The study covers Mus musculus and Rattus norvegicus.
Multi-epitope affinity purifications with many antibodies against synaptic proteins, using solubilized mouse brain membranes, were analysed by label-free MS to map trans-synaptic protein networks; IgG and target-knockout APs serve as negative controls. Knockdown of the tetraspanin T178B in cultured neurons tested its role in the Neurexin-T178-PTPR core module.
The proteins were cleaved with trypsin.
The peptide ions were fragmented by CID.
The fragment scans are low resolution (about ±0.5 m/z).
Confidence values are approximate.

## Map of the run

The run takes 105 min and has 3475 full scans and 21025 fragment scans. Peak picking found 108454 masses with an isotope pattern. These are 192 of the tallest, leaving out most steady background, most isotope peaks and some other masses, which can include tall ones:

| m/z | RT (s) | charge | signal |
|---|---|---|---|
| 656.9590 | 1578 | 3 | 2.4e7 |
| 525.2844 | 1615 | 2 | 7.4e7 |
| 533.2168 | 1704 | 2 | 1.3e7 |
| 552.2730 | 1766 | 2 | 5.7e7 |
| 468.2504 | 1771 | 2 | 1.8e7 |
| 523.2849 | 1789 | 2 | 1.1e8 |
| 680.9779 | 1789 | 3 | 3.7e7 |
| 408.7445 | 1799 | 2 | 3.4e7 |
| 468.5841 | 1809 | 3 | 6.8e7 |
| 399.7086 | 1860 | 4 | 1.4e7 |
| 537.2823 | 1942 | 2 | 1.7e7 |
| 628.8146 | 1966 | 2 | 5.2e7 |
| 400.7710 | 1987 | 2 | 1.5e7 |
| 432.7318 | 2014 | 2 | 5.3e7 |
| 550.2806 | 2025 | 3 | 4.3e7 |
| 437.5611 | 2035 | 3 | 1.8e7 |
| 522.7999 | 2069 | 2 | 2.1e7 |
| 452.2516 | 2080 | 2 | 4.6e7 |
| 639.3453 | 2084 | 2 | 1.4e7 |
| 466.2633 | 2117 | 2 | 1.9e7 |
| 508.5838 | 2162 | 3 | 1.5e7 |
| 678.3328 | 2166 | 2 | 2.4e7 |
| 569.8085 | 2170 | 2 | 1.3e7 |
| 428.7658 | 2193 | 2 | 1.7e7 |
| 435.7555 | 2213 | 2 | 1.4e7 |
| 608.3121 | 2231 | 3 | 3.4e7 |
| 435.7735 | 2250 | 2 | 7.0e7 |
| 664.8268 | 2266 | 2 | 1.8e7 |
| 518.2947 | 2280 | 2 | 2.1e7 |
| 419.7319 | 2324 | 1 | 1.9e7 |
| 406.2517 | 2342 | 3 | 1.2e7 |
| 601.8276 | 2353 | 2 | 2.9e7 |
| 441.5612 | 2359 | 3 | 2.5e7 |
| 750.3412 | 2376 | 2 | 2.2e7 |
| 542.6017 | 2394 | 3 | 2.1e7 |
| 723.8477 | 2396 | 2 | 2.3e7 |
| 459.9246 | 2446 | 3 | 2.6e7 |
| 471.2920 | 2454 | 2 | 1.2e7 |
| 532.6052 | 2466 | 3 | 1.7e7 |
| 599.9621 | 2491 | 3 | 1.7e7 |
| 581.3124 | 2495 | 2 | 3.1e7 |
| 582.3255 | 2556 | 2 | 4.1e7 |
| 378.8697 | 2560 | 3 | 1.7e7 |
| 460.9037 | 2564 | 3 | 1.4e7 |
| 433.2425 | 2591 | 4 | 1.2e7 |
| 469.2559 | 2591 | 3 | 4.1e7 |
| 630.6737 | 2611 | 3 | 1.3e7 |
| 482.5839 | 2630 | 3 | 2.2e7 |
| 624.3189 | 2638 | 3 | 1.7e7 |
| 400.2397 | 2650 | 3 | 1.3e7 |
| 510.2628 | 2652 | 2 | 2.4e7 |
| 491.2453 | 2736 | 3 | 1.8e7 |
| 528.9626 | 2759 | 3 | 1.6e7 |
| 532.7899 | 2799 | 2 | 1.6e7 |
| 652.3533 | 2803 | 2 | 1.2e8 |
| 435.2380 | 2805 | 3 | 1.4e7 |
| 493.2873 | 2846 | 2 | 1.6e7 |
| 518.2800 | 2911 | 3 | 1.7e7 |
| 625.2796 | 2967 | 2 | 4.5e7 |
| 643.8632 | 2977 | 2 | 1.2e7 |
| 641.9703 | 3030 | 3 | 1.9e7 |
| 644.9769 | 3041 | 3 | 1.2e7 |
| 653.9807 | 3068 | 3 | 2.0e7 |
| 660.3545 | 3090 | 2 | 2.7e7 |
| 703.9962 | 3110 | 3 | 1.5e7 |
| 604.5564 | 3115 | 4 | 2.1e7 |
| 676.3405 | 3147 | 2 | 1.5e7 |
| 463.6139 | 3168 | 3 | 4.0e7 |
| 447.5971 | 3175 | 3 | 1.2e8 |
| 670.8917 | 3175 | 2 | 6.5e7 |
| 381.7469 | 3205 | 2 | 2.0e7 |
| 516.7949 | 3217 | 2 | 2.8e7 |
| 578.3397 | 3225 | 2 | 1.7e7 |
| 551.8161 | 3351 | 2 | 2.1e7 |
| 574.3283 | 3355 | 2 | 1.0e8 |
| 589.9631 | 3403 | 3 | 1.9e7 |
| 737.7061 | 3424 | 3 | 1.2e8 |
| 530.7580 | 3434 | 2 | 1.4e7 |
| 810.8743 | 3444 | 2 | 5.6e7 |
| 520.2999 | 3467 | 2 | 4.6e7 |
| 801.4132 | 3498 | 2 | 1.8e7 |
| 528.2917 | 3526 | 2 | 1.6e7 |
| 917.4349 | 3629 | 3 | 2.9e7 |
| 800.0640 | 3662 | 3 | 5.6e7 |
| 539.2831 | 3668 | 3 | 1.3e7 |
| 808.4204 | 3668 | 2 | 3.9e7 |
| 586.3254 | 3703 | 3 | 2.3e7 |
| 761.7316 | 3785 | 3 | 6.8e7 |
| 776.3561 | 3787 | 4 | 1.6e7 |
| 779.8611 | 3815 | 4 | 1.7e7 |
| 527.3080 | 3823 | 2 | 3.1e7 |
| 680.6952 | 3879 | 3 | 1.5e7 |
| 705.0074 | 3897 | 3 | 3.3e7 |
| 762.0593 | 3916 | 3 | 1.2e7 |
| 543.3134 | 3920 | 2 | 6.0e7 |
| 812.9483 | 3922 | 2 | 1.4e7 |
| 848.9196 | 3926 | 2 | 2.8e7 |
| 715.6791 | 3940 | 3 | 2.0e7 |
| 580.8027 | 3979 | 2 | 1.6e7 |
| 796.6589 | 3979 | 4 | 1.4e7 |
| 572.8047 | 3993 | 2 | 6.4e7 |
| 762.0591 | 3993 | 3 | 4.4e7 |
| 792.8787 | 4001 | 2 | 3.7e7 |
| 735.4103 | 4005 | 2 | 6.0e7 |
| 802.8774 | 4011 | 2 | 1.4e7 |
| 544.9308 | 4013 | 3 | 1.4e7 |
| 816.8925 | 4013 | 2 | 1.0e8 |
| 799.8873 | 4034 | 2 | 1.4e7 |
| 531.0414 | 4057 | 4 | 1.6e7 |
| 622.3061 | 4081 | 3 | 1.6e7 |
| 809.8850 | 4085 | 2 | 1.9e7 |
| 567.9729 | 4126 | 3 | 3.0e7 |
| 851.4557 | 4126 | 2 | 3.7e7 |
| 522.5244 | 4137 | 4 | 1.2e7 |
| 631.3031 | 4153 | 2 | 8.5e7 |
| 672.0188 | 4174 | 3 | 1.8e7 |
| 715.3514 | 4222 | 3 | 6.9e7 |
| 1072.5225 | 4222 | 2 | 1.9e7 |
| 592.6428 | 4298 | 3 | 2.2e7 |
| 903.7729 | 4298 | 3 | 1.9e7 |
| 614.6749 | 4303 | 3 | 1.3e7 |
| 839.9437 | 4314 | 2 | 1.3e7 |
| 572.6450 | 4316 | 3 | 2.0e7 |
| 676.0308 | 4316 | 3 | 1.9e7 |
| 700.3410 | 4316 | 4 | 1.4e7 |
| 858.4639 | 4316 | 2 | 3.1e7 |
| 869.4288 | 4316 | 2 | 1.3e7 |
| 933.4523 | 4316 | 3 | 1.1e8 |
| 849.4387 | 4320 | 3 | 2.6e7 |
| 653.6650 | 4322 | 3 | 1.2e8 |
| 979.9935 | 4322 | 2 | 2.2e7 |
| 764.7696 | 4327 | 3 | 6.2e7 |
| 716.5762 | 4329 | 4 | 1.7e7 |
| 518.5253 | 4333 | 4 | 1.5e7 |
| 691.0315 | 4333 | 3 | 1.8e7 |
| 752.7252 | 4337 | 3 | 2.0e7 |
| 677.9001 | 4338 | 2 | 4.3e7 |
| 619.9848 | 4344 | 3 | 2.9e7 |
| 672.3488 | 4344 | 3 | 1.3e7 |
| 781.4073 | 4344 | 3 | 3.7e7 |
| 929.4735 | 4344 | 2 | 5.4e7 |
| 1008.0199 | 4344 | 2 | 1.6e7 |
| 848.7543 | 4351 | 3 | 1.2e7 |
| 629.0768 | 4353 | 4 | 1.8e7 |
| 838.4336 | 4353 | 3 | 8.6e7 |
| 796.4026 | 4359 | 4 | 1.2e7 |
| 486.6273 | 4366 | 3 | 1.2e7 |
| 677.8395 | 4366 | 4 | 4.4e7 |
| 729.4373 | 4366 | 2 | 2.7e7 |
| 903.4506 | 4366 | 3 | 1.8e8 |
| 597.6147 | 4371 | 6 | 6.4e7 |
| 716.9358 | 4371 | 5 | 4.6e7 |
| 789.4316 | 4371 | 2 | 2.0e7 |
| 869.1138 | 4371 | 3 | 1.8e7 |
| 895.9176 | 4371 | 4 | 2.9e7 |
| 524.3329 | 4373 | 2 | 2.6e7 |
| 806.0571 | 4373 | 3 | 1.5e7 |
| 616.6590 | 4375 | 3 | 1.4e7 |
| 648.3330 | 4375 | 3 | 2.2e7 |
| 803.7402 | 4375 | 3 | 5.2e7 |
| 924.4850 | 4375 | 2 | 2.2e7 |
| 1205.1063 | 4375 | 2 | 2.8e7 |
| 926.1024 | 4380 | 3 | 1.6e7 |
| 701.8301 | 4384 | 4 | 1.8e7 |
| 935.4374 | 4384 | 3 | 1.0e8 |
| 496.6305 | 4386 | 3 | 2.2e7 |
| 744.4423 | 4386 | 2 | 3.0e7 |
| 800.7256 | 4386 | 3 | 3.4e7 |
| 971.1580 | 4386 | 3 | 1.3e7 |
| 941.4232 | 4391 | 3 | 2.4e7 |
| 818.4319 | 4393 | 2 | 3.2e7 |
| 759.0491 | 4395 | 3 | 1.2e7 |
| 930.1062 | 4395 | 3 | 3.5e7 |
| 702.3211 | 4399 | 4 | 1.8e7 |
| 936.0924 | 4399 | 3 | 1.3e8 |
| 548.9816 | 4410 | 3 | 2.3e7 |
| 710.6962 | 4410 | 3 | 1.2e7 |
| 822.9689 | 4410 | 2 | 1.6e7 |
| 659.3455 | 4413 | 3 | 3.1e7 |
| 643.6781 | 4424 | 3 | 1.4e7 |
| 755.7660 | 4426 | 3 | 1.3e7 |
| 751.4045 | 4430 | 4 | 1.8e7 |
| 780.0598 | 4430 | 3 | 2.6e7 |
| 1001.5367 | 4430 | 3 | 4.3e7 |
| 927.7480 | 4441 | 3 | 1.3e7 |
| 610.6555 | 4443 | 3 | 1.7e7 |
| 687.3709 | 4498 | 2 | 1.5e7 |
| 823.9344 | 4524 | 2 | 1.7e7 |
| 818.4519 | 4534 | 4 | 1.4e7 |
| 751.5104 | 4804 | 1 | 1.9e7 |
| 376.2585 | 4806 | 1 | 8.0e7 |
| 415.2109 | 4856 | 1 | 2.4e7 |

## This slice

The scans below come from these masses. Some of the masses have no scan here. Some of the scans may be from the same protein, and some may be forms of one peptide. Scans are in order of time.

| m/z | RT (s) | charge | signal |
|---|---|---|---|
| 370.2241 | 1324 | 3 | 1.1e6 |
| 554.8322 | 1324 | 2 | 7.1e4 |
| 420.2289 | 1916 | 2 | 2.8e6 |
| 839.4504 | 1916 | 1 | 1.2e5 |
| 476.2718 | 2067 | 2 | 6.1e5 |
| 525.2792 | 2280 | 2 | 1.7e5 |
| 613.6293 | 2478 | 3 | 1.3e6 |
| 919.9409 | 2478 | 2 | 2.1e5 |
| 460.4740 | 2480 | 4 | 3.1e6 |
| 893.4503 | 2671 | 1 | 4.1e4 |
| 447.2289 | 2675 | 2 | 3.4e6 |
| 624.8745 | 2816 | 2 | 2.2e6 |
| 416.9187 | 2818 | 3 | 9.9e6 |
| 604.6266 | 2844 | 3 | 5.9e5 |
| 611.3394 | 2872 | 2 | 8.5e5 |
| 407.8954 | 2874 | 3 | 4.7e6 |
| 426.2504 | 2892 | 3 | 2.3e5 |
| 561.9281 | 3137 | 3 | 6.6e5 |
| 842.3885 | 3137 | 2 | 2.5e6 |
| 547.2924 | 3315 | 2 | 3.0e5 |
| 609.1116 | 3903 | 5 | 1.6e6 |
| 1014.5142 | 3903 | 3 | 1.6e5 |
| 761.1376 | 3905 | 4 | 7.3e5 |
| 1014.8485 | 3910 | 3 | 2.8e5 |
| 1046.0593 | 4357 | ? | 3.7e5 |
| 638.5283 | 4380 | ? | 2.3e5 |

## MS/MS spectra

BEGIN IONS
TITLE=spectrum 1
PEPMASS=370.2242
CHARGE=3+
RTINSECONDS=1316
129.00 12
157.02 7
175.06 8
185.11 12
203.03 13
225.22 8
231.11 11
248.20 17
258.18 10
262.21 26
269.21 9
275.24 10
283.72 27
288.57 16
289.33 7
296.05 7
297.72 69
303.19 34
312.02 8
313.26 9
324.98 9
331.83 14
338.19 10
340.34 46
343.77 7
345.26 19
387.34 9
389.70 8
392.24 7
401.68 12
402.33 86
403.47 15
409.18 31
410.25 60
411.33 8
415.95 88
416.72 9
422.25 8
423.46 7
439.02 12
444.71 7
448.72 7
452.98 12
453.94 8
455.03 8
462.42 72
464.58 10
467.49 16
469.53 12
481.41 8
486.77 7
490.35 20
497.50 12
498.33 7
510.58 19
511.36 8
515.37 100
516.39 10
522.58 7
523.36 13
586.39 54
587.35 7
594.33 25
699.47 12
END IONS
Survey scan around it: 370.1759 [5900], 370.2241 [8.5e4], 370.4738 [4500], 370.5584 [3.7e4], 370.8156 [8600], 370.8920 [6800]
Putative IDs:
#1 GKSHLAIVQR: very strong
From: Metal transporter CNNM1 (Cnnm1, Q0GA42, Mus musculus) (or a close relative)
Marked peaks: 175.06 y_1, 258.18 y_4++, 262.21 b_5++, 297.72 b_6++, 303.19 y_2, 392.24 b_4-H2O, 402.33 y_3, 403.47 y_3 iso1, 410.25 b_4, 411.33 b_4 iso1, 462.42 y_8++, 515.37 y_4, 516.39 y_4 iso1, 523.36 b_5, 586.39 y_5, 587.35 y_5 iso1, 594.33 b_6, 699.47 y_6

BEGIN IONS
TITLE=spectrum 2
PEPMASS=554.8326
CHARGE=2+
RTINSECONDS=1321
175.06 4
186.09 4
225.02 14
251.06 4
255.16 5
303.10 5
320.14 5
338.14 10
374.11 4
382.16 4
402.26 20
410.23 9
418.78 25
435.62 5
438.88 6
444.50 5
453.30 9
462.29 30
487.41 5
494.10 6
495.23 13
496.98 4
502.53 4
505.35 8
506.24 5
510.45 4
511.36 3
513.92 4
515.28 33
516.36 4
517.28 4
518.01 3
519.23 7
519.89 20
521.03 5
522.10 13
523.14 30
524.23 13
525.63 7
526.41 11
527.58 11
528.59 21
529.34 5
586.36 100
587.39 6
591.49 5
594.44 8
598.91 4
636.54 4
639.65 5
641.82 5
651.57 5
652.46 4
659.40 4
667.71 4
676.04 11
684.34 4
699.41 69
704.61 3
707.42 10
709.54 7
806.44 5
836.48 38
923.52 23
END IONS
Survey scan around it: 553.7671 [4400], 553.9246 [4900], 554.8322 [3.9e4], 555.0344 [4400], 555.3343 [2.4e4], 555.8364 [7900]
Same neutral mass as scan 1, at another charge and at about the same time. Shared peaks include that scan's b_6, y_1, y_2, y_3, y_4, y_5, y_6 and y_8++.
Putative IDs:
#1 GKSHLAIVQR: very strong
From: Metal transporter CNNM1 (Cnnm1, Q0GA42, Mus musculus) (or a close relative)
Marked peaks: 175.06 y_1, 186.09 b_2, 255.16 b_3-H2O, 303.10 y_2, 382.16 a_4, 402.26 y_3, 410.23 b_4, 418.78 y_7++, 453.30 y_8-H2O++, 462.29 y_8++, 505.35 b_5-H2O, 515.28 y_4, 516.36 y_4 iso1, 523.14 b_5, 524.23 b_5 iso1, 526.41 y_9++, 586.36 y_5, 587.39 y_5 iso1, 594.44 b_6, 699.41 y_6, 707.42 b_7, 806.44 b_8, 836.48 y_7, 923.52 y_8

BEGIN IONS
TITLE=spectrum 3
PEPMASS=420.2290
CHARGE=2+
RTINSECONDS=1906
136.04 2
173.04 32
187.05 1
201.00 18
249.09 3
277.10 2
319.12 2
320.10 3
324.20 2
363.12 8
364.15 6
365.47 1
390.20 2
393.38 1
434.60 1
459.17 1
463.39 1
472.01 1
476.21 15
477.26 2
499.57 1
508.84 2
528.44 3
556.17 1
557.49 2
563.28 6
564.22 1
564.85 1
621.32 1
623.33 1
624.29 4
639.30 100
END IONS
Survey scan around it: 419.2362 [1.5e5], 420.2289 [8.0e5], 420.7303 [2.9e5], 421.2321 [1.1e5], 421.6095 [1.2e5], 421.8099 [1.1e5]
Putative IDs:
#1 SLYLSEK: very strong
From: Metal transporter CNNM1 (Cnnm1, Q0GA42, Mus musculus)
Marked peaks: 136.04 imm(Y), 173.04 a_2, 201.00 b_2, 320.10 y_5++, 363.12 y_3, 364.15 b_3, 476.21 y_4, 639.30 y_5

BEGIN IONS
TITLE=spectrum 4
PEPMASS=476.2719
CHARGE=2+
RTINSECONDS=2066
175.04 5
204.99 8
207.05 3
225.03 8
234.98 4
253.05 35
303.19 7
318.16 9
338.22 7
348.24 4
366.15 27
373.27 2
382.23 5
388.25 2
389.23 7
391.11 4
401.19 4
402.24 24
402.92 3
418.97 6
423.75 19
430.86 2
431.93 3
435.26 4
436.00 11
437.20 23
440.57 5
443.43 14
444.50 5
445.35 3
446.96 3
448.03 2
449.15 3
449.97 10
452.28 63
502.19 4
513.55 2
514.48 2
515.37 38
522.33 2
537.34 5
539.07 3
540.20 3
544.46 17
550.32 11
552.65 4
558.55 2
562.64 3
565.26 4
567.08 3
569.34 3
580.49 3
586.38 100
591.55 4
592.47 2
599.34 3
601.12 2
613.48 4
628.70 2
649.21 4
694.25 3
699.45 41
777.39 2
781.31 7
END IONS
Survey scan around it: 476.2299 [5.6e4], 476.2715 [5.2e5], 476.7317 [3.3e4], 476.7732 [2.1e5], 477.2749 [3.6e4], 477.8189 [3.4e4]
Compared with scan 2, this peptide measures about 157.12 Da lighter. The peaks in common include scan 2's y_1, y_2, y_3, y_4, y_5 and y_6. Moved by the same mass: that scan's b_4 to 253.05 (b_2 here), b_5 to 366.15 (b_3 here), b_6 to 437.20 (b_4 here), b_7 to 550.32 (b_5 here).
Putative IDs:
#1 S[+27.9949]HLAIVQR: weak
#2 [+27.9949]-SHLAIVQR: very weak
From: Metal transporter CNNM1 (Cnnm1, Q0GA42, Mus musculus) (or a close relative)
Marked peaks for the first candidate: 175.04 y_1, 225.03 a_2, 253.05 b_2, 303.19 y_2, 338.22 a_3, 348.24 b_3-H2O, 366.15 b_3, 402.24 y_3, 437.20 b_4, 515.37 y_4, 522.33 a_5, 550.32 b_5, 569.34 y_5-NH3, 586.38 y_5, 699.45 y_6, 777.39 b_7

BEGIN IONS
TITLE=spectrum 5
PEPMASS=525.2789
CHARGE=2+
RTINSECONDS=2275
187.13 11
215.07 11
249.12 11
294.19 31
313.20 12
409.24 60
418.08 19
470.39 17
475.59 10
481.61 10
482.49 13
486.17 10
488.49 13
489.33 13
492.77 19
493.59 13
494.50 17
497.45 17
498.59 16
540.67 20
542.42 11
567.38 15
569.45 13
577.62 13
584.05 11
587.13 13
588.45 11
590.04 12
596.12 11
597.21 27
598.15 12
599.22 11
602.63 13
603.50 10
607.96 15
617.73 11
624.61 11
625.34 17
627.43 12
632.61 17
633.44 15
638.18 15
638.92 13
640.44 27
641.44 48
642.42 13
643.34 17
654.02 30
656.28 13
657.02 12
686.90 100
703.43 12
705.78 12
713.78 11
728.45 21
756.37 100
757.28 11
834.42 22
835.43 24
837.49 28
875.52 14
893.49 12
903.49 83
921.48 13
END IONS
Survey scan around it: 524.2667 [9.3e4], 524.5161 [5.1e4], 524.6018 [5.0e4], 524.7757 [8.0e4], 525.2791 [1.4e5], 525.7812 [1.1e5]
Putative IDs:
#1 RHDFSLFK: very strong
From: Metal transporter CNNM1 (Cnnm1, Q0GA42, Mus musculus)
Marked peaks: 294.19 y_2 or b_2, 409.24 b_3, 625.34 b_5-H2O, 641.44 y_5, 642.42 y_5 iso1, 643.34 b_5, 756.37 y_6 or b_6, 875.52 y_7-H2O or a_7, 893.49 y_7, 903.49 b_7

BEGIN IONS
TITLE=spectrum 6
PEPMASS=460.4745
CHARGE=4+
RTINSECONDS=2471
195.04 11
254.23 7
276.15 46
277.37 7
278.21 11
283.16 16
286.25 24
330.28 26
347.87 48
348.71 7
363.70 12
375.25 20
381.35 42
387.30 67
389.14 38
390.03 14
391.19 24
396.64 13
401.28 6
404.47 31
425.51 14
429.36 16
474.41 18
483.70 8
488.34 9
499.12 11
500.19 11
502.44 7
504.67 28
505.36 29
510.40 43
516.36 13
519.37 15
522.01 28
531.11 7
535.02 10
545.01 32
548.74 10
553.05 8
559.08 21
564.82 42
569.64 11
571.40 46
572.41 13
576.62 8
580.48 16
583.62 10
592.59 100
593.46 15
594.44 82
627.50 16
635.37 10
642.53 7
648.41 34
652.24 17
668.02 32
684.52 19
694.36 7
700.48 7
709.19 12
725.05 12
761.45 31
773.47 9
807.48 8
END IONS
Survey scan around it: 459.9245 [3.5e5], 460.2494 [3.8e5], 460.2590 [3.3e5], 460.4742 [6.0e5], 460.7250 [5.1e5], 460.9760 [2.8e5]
Putative IDs:
#1 FYNRPLHC[+57.0215]VFNDTR: very strong
From: Metal transporter CNNM1 (Cnnm1, Q0GA42, Mus musculus)
Marked peaks: 276.15 y_2, 283.16 a_2, 391.19 y_3, 483.70 b_11+++, 505.36 y_4, 510.40 y_12+++, 545.01 b_8++, 564.82 y_13+++, 594.44 b_9++, 652.24 y_5, 668.02 b_10++, 725.05 b_11++, 773.47 b_6-H2O or b_12-H2O++

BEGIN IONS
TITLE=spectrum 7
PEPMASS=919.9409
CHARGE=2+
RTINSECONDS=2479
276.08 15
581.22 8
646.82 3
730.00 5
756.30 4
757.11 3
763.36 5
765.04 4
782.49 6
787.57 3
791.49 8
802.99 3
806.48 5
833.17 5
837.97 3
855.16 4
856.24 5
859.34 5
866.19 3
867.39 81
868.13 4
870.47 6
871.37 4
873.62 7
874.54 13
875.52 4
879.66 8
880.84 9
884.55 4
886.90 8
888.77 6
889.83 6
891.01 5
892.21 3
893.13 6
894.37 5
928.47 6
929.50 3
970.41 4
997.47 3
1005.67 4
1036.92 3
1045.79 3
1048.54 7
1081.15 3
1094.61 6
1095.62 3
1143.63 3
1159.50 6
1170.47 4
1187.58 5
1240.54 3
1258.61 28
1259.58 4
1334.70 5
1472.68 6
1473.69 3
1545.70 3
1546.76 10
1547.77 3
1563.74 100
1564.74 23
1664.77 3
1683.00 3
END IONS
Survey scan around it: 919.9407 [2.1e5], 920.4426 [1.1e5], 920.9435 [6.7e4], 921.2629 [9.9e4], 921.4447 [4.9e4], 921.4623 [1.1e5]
Putative IDs:
#1 FYNRPLHC[+57.0215]VFNDTR: very strong
From: Metal transporter CNNM1 (Cnnm1, Q0GA42, Mus musculus)
Marked peaks: 276.08 y_2, 581.22 b_4, 763.36 a_6, 765.04 y_12++, 791.49 b_6, 928.47 b_7, 929.50 b_7 iso1, 1048.54 y_8, 1143.63 y_9-H2O, 1170.47 b_9-NH3, 1187.58 b_9, 1240.54 y_10-H2O, 1258.61 y_10, 1259.58 y_10 iso1, 1334.70 b_10, 1545.70 b_12-H2O, 1546.76 b_12-NH3, 1547.77 b_12-NH3 iso1, 1563.74 b_12, 1564.74 b_12 iso1, 1664.77 b_13

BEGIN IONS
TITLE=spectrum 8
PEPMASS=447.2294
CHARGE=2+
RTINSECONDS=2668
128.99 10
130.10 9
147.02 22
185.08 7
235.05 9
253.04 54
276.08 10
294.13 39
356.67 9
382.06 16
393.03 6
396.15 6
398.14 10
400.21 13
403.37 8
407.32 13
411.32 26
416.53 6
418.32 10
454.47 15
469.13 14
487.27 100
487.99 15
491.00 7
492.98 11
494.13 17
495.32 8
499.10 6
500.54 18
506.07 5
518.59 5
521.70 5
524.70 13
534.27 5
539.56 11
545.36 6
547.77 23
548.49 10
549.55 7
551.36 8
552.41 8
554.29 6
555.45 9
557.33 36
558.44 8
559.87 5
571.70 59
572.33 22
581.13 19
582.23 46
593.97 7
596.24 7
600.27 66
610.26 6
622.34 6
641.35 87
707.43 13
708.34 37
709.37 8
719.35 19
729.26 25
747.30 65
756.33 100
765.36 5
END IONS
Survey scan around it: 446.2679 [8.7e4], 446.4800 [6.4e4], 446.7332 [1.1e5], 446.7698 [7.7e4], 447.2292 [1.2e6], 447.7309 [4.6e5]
Relative to scan 5, the neutral mass is about 156.10 Da lighter. Recurring here: scan 5's y_5. Moved by the same mass: that scan's b_3 to 253.04 (b_2 here), b_5 to 487.27 (b_4 here), b_7 to 747.30 (b_6 here).
Putative IDs:
#1 HDFSLFK: very strong
From: Metal transporter CNNM1 (Cnnm1, Q0GA42, Mus musculus)
Marked peaks: 128.99 y_1-H2O, 147.02 y_1, 235.05 b_2-H2O, 253.04 b_2, 276.08 y_2-H2O, 294.13 y_2, 382.06 b_3-H2O, 400.21 b_3, 407.32 y_3, 469.13 b_4-H2O, 487.27 b_4, 494.13 y_4, 582.23 b_5-H2O, 600.27 b_5, 641.35 y_5, 719.35 a_6, 729.26 b_6-H2O, 747.30 b_6, 756.33 y_6

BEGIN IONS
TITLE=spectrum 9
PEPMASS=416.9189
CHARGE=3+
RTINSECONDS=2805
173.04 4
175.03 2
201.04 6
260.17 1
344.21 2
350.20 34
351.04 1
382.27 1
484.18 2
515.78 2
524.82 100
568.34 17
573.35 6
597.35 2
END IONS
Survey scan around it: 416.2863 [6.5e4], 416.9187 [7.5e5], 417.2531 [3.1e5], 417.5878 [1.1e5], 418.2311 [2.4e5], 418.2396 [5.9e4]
Putative IDs:
#1 ISPQLLLATHR: very strong
From: Metal transporter CNNM1 (Cnnm1, Q0GA42, Mus musculus)
Marked peaks: 173.04 a_2, 201.04 b_2, 350.20 y_9+++, 515.78 y_9-H2O++, 524.82 y_9++, 568.34 y_10++, 597.35 y_5

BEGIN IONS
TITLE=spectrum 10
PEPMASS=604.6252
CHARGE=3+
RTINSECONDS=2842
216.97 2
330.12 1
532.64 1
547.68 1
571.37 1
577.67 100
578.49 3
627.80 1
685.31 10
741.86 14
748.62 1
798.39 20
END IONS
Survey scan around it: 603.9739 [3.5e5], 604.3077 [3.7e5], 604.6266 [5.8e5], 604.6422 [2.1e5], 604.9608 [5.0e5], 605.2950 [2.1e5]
Putative IDs:
#1 SEILDETDLYTDNRK: strong
From: Metal transporter CNNM1 (Cnnm1, Q0GA42, Mus musculus)
Marked peaks: 330.12 b_3, 685.31 y_11++, 741.86 y_12++, 798.39 y_13++

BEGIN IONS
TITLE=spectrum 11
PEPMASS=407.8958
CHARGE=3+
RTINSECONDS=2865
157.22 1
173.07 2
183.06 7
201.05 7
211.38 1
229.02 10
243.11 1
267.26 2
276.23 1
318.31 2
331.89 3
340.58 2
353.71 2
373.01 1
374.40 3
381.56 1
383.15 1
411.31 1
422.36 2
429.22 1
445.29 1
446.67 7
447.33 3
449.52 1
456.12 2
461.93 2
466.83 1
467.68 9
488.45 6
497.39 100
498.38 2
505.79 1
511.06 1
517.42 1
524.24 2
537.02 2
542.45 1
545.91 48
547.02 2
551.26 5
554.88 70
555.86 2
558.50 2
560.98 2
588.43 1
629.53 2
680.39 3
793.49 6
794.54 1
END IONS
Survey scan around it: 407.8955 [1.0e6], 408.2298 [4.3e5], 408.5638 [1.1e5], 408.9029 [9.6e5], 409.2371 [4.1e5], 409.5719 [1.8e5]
Putative IDs:
#1 LDTVLEEFKK: very strong
From: Metal transporter CNNM1 (Cnnm1, Q0GA42, Mus musculus)
Marked peaks: 201.05 a_2, 229.02 b_2, 422.36 y_3, 446.67 y_7++, 488.45 y_8-H2O++, 497.39 y_8++, 545.91 y_9-H2O++, 551.26 y_4, 554.88 y_9++, 680.39 y_5, 793.49 y_6, 794.54 y_6 iso1

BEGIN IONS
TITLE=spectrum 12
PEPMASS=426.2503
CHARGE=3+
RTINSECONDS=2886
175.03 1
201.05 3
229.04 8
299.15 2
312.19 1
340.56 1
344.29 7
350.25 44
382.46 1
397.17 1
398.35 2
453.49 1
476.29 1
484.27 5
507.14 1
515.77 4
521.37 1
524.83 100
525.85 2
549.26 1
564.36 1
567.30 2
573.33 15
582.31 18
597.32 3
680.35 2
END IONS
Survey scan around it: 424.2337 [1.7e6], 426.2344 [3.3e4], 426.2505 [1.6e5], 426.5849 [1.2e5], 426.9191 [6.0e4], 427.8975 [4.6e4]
Relative to scan 9, this peptide measures about 27.99 Da heavier. The peaks in common include that scan's y_5, y_9++ and y_9+++. Shifted by that mass, divided by the ion's charge: that scan's b_2 to 229.04, y_10++ to 582.31.
Putative IDs:
#1 IS[+27.9949]PQLLLATHR: strong
From: Metal transporter CNNM1 (Cnnm1, Q0GA42, Mus musculus)
Marked peaks: 201.05 a_2, 229.04 b_2, 299.15 y_5++, 350.25 y_9+++, 484.27 y_4, 515.77 y_9-H2O++, 524.83 y_9++, 567.30 b_5, 573.33 y_10-H2O++, 582.31 y_10++, 597.32 y_5, 680.35 b_6

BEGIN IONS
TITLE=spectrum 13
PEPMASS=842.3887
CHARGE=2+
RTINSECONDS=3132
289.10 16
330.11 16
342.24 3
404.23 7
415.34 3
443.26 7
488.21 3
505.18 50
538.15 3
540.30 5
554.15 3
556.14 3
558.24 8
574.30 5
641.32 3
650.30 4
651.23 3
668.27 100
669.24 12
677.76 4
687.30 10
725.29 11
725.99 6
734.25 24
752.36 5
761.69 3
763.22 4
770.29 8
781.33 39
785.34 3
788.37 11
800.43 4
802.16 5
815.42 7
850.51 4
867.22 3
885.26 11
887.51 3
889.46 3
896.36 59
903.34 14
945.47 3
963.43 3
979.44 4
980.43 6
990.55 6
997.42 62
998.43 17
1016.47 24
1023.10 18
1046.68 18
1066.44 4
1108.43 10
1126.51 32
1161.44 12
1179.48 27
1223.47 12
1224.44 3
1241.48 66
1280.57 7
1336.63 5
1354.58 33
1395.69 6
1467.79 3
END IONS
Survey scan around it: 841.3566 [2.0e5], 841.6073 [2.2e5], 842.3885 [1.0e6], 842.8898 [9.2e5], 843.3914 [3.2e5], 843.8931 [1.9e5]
Against scan 10, this peptide measures about 128.09 Da lighter. Shared peaks include scan 10's b_3. Moved by the same mass, divided by the ion's charge: that scan's y_12++ to 677.76 (y_11++ here), y_13++ to 734.25 (y_12++ here).
Putative IDs:
#1 SEILDETDLYTDNR: very strong
From: Metal transporter CNNM1 (Cnnm1, Q0GA42, Mus musculus) (or a close relative)
Marked peaks: 289.10 y_2, 330.11 b_3, 404.23 y_3, 415.34 a_4, 443.26 b_4, 488.21 y_4-NH3, 505.18 y_4, 540.30 b_5-H2O, 558.24 b_5, 650.30 y_5-H2O, 668.27 y_5, 677.76 y_11++, 687.30 b_6, 725.29 y_12-H2O++, 734.25 y_12++, 770.29 b_7-H2O, 781.33 y_6, 788.37 b_7, 885.26 b_8-H2O, 896.36 y_7, 903.34 b_8, 979.44 y_8-H2O, 980.43 y_8-NH3, 997.42 y_8, 1016.47 b_9, 1108.43 y_9-H2O, 1126.51 y_9, 1161.44 b_10-H2O, 1179.48 b_10, 1223.47 y_10-H2O, 1241.48 y_10, 1280.57 b_11, 1336.63 y_11-H2O, 1354.58 y_11, 1395.69 b_12, 1467.79 y_12

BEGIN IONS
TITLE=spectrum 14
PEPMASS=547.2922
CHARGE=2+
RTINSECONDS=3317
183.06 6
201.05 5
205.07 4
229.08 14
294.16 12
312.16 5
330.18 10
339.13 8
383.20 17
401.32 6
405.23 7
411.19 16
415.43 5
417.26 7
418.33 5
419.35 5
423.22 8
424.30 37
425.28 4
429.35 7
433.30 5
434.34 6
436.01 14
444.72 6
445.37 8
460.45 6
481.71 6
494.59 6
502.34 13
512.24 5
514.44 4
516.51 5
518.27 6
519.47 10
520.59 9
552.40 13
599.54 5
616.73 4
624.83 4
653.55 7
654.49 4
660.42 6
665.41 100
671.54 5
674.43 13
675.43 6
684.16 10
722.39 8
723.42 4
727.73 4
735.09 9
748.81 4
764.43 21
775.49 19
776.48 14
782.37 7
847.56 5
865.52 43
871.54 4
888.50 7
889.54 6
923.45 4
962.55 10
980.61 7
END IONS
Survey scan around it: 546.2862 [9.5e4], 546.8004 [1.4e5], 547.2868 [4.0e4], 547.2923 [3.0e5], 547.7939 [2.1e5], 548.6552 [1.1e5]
Relative to scan 11, the neutral mass is about 128.10 Da lighter. Shared peaks include that scan's b_2. Moved by the same mass, divided by the ion's charge: scan 11's y_3 to 294.16 (y_2 here), y_4 to 423.22 (y_3 here), y_5 to 552.40 (y_4 here), y_6 to 665.41 (y_5 here), y_8++ to 433.30 (y_7++ here).
Putative IDs:
#1 LDTVLEEFK: very strong
From: Metal transporter CNNM1 (Cnnm1, Q0GA42, Mus musculus)
Marked peaks: 201.05 a_2, 229.08 b_2, 294.16 y_2, 312.16 b_3-H2O, 330.18 b_3, 383.20 y_6++, 405.23 y_3-H2O, 411.19 b_4-H2O, 423.22 y_3, 424.30 y_7-H2O++, 429.35 b_4, 433.30 y_7++, 552.40 y_4, 665.41 y_5, 764.43 y_6, 782.37 b_7-H2O, 847.56 y_7-H2O, 865.52 y_7, 962.55 y_8-H2O, 980.61 y_8

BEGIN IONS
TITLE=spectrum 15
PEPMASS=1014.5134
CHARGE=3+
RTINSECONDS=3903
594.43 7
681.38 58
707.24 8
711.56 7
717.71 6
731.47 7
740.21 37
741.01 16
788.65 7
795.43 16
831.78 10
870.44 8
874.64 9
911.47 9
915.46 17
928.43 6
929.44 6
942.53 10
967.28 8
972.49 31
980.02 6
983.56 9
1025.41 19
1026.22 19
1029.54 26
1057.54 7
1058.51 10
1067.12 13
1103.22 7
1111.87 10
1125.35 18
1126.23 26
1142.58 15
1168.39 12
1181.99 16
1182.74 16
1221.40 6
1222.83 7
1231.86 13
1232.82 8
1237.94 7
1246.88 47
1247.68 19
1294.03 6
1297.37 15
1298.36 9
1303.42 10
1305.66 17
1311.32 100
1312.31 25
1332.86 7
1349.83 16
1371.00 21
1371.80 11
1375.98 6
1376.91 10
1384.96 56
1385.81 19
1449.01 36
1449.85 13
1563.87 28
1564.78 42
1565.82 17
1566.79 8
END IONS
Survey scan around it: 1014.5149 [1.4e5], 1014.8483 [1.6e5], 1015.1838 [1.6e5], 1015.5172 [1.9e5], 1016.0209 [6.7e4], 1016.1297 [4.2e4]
Putative IDs:
#1 FYNRPLHC[+57.0215]VFNDTRLDTVLEEFKK: strong
From: Metal transporter CNNM1 (Cnnm1, Q0GA42, Mus musculus)
Marked peaks: 594.43 b_9++, 740.21 y_12++, 928.43 b_7, 1025.41 b_16++, 1057.54 y_17++, 1125.35 b_18++, 1126.23 y_18++, 1181.99 b_19++, 1563.87 b_12

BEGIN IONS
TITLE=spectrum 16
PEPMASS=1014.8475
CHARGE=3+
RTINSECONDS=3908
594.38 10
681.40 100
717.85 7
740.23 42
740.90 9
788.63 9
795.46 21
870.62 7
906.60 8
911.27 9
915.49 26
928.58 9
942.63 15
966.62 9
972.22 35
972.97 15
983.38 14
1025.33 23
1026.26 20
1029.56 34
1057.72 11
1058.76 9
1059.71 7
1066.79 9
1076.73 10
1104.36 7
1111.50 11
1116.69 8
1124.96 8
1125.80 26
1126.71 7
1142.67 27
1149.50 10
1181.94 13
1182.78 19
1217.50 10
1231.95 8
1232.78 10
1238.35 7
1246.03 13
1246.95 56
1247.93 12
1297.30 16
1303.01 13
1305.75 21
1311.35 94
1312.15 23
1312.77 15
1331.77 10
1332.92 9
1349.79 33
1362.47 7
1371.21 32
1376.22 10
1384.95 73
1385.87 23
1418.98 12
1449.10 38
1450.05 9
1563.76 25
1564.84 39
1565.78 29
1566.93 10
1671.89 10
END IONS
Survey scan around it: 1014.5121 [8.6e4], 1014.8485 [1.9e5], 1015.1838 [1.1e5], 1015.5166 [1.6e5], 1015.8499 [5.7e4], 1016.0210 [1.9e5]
Putative IDs:
#1 FYNRPLHC[+57.0215]VFNDTRLDTVLEEFKK picked at isotope +1: moderate
#2 FYNRPLHC[+57.0215]VFN[+0.9840]DTRLDTVLEEFKK: very weak
From: Metal transporter CNNM1 (Cnnm1, Q0GA42, Mus musculus)
Marked peaks for the first candidate: 594.38 b_9++, 740.23 y_12++, 911.27 b_14++ or y_22+++, 1025.33 b_16++, 1057.72 y_17++, 1124.96 b_18++, 1181.94 b_19++, 1182.78 y_19++, 1246.03 b_20++, 1563.76 b_12

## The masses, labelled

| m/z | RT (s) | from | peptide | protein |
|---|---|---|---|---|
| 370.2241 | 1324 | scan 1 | GKSHLAIVQR | Cnnm1 (or a close relative) |
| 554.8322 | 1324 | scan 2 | GKSHLAIVQR | Cnnm1 (or a close relative) |
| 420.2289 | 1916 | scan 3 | SLYLSEK | Cnnm1 |
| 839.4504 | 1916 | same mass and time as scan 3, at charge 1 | SLYLSEK | Cnnm1 |
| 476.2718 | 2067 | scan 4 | S[+27.9949]HLAIVQR (site uncertain) | Cnnm1 (or a close relative) |
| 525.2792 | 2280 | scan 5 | RHDFSLFK | Cnnm1 |
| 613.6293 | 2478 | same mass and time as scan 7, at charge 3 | FYNRPLHC[+57.0215]VFNDTR | Cnnm1 |
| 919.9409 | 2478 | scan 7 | FYNRPLHC[+57.0215]VFNDTR | Cnnm1 |
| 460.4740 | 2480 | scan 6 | FYNRPLHC[+57.0215]VFNDTR | Cnnm1 |
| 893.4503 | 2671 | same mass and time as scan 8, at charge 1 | HDFSLFK | Cnnm1 |
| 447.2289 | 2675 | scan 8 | HDFSLFK | Cnnm1 |
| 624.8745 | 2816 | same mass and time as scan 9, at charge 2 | ISPQLLLATHR | Cnnm1 |
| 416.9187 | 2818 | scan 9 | ISPQLLLATHR | Cnnm1 |
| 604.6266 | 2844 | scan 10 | SEILDETDLYTDNRK | Cnnm1 |
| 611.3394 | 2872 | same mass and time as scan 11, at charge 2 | LDTVLEEFKK | Cnnm1 |
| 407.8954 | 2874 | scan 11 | LDTVLEEFKK | Cnnm1 |
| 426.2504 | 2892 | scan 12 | IS[+27.9949]PQLLLATHR | Cnnm1 |
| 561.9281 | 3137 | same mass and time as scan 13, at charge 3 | SEILDETDLYTDNR | Cnnm1 (or a close relative) |
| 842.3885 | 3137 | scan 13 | SEILDETDLYTDNR | Cnnm1 (or a close relative) |
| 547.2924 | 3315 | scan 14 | LDTVLEEFK | Cnnm1 |
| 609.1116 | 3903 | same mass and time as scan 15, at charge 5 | FYNRPLHC[+57.0215]VFNDTRLDTVLEEFKK | Cnnm1 |
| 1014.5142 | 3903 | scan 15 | FYNRPLHC[+57.0215]VFNDTRLDTVLEEFKK | Cnnm1 |
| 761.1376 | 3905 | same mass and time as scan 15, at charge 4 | FYNRPLHC[+57.0215]VFNDTRLDTVLEEFKK | Cnnm1 |
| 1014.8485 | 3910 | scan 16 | FYNRPLHC[+57.0215]VFNDTRLDTVLEEFKK picked at isotope +1 (modification uncertain) | Cnnm1 |
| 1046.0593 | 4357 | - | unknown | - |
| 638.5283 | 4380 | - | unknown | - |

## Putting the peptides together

- Scans 1, 2, 3, 4, 5, 6, 7, 8, 9, 10, 11, 12, 13, 14, 15 and 16: 12 peptides of Metal transporter CNNM1 (Cnnm1, Q0GA42, Mus musculus). These scans cover residues 501-534, 563-577, 588-595, 605-615 and 626-632 of its 951 residues. 3 of the peptides could also come from a close relative.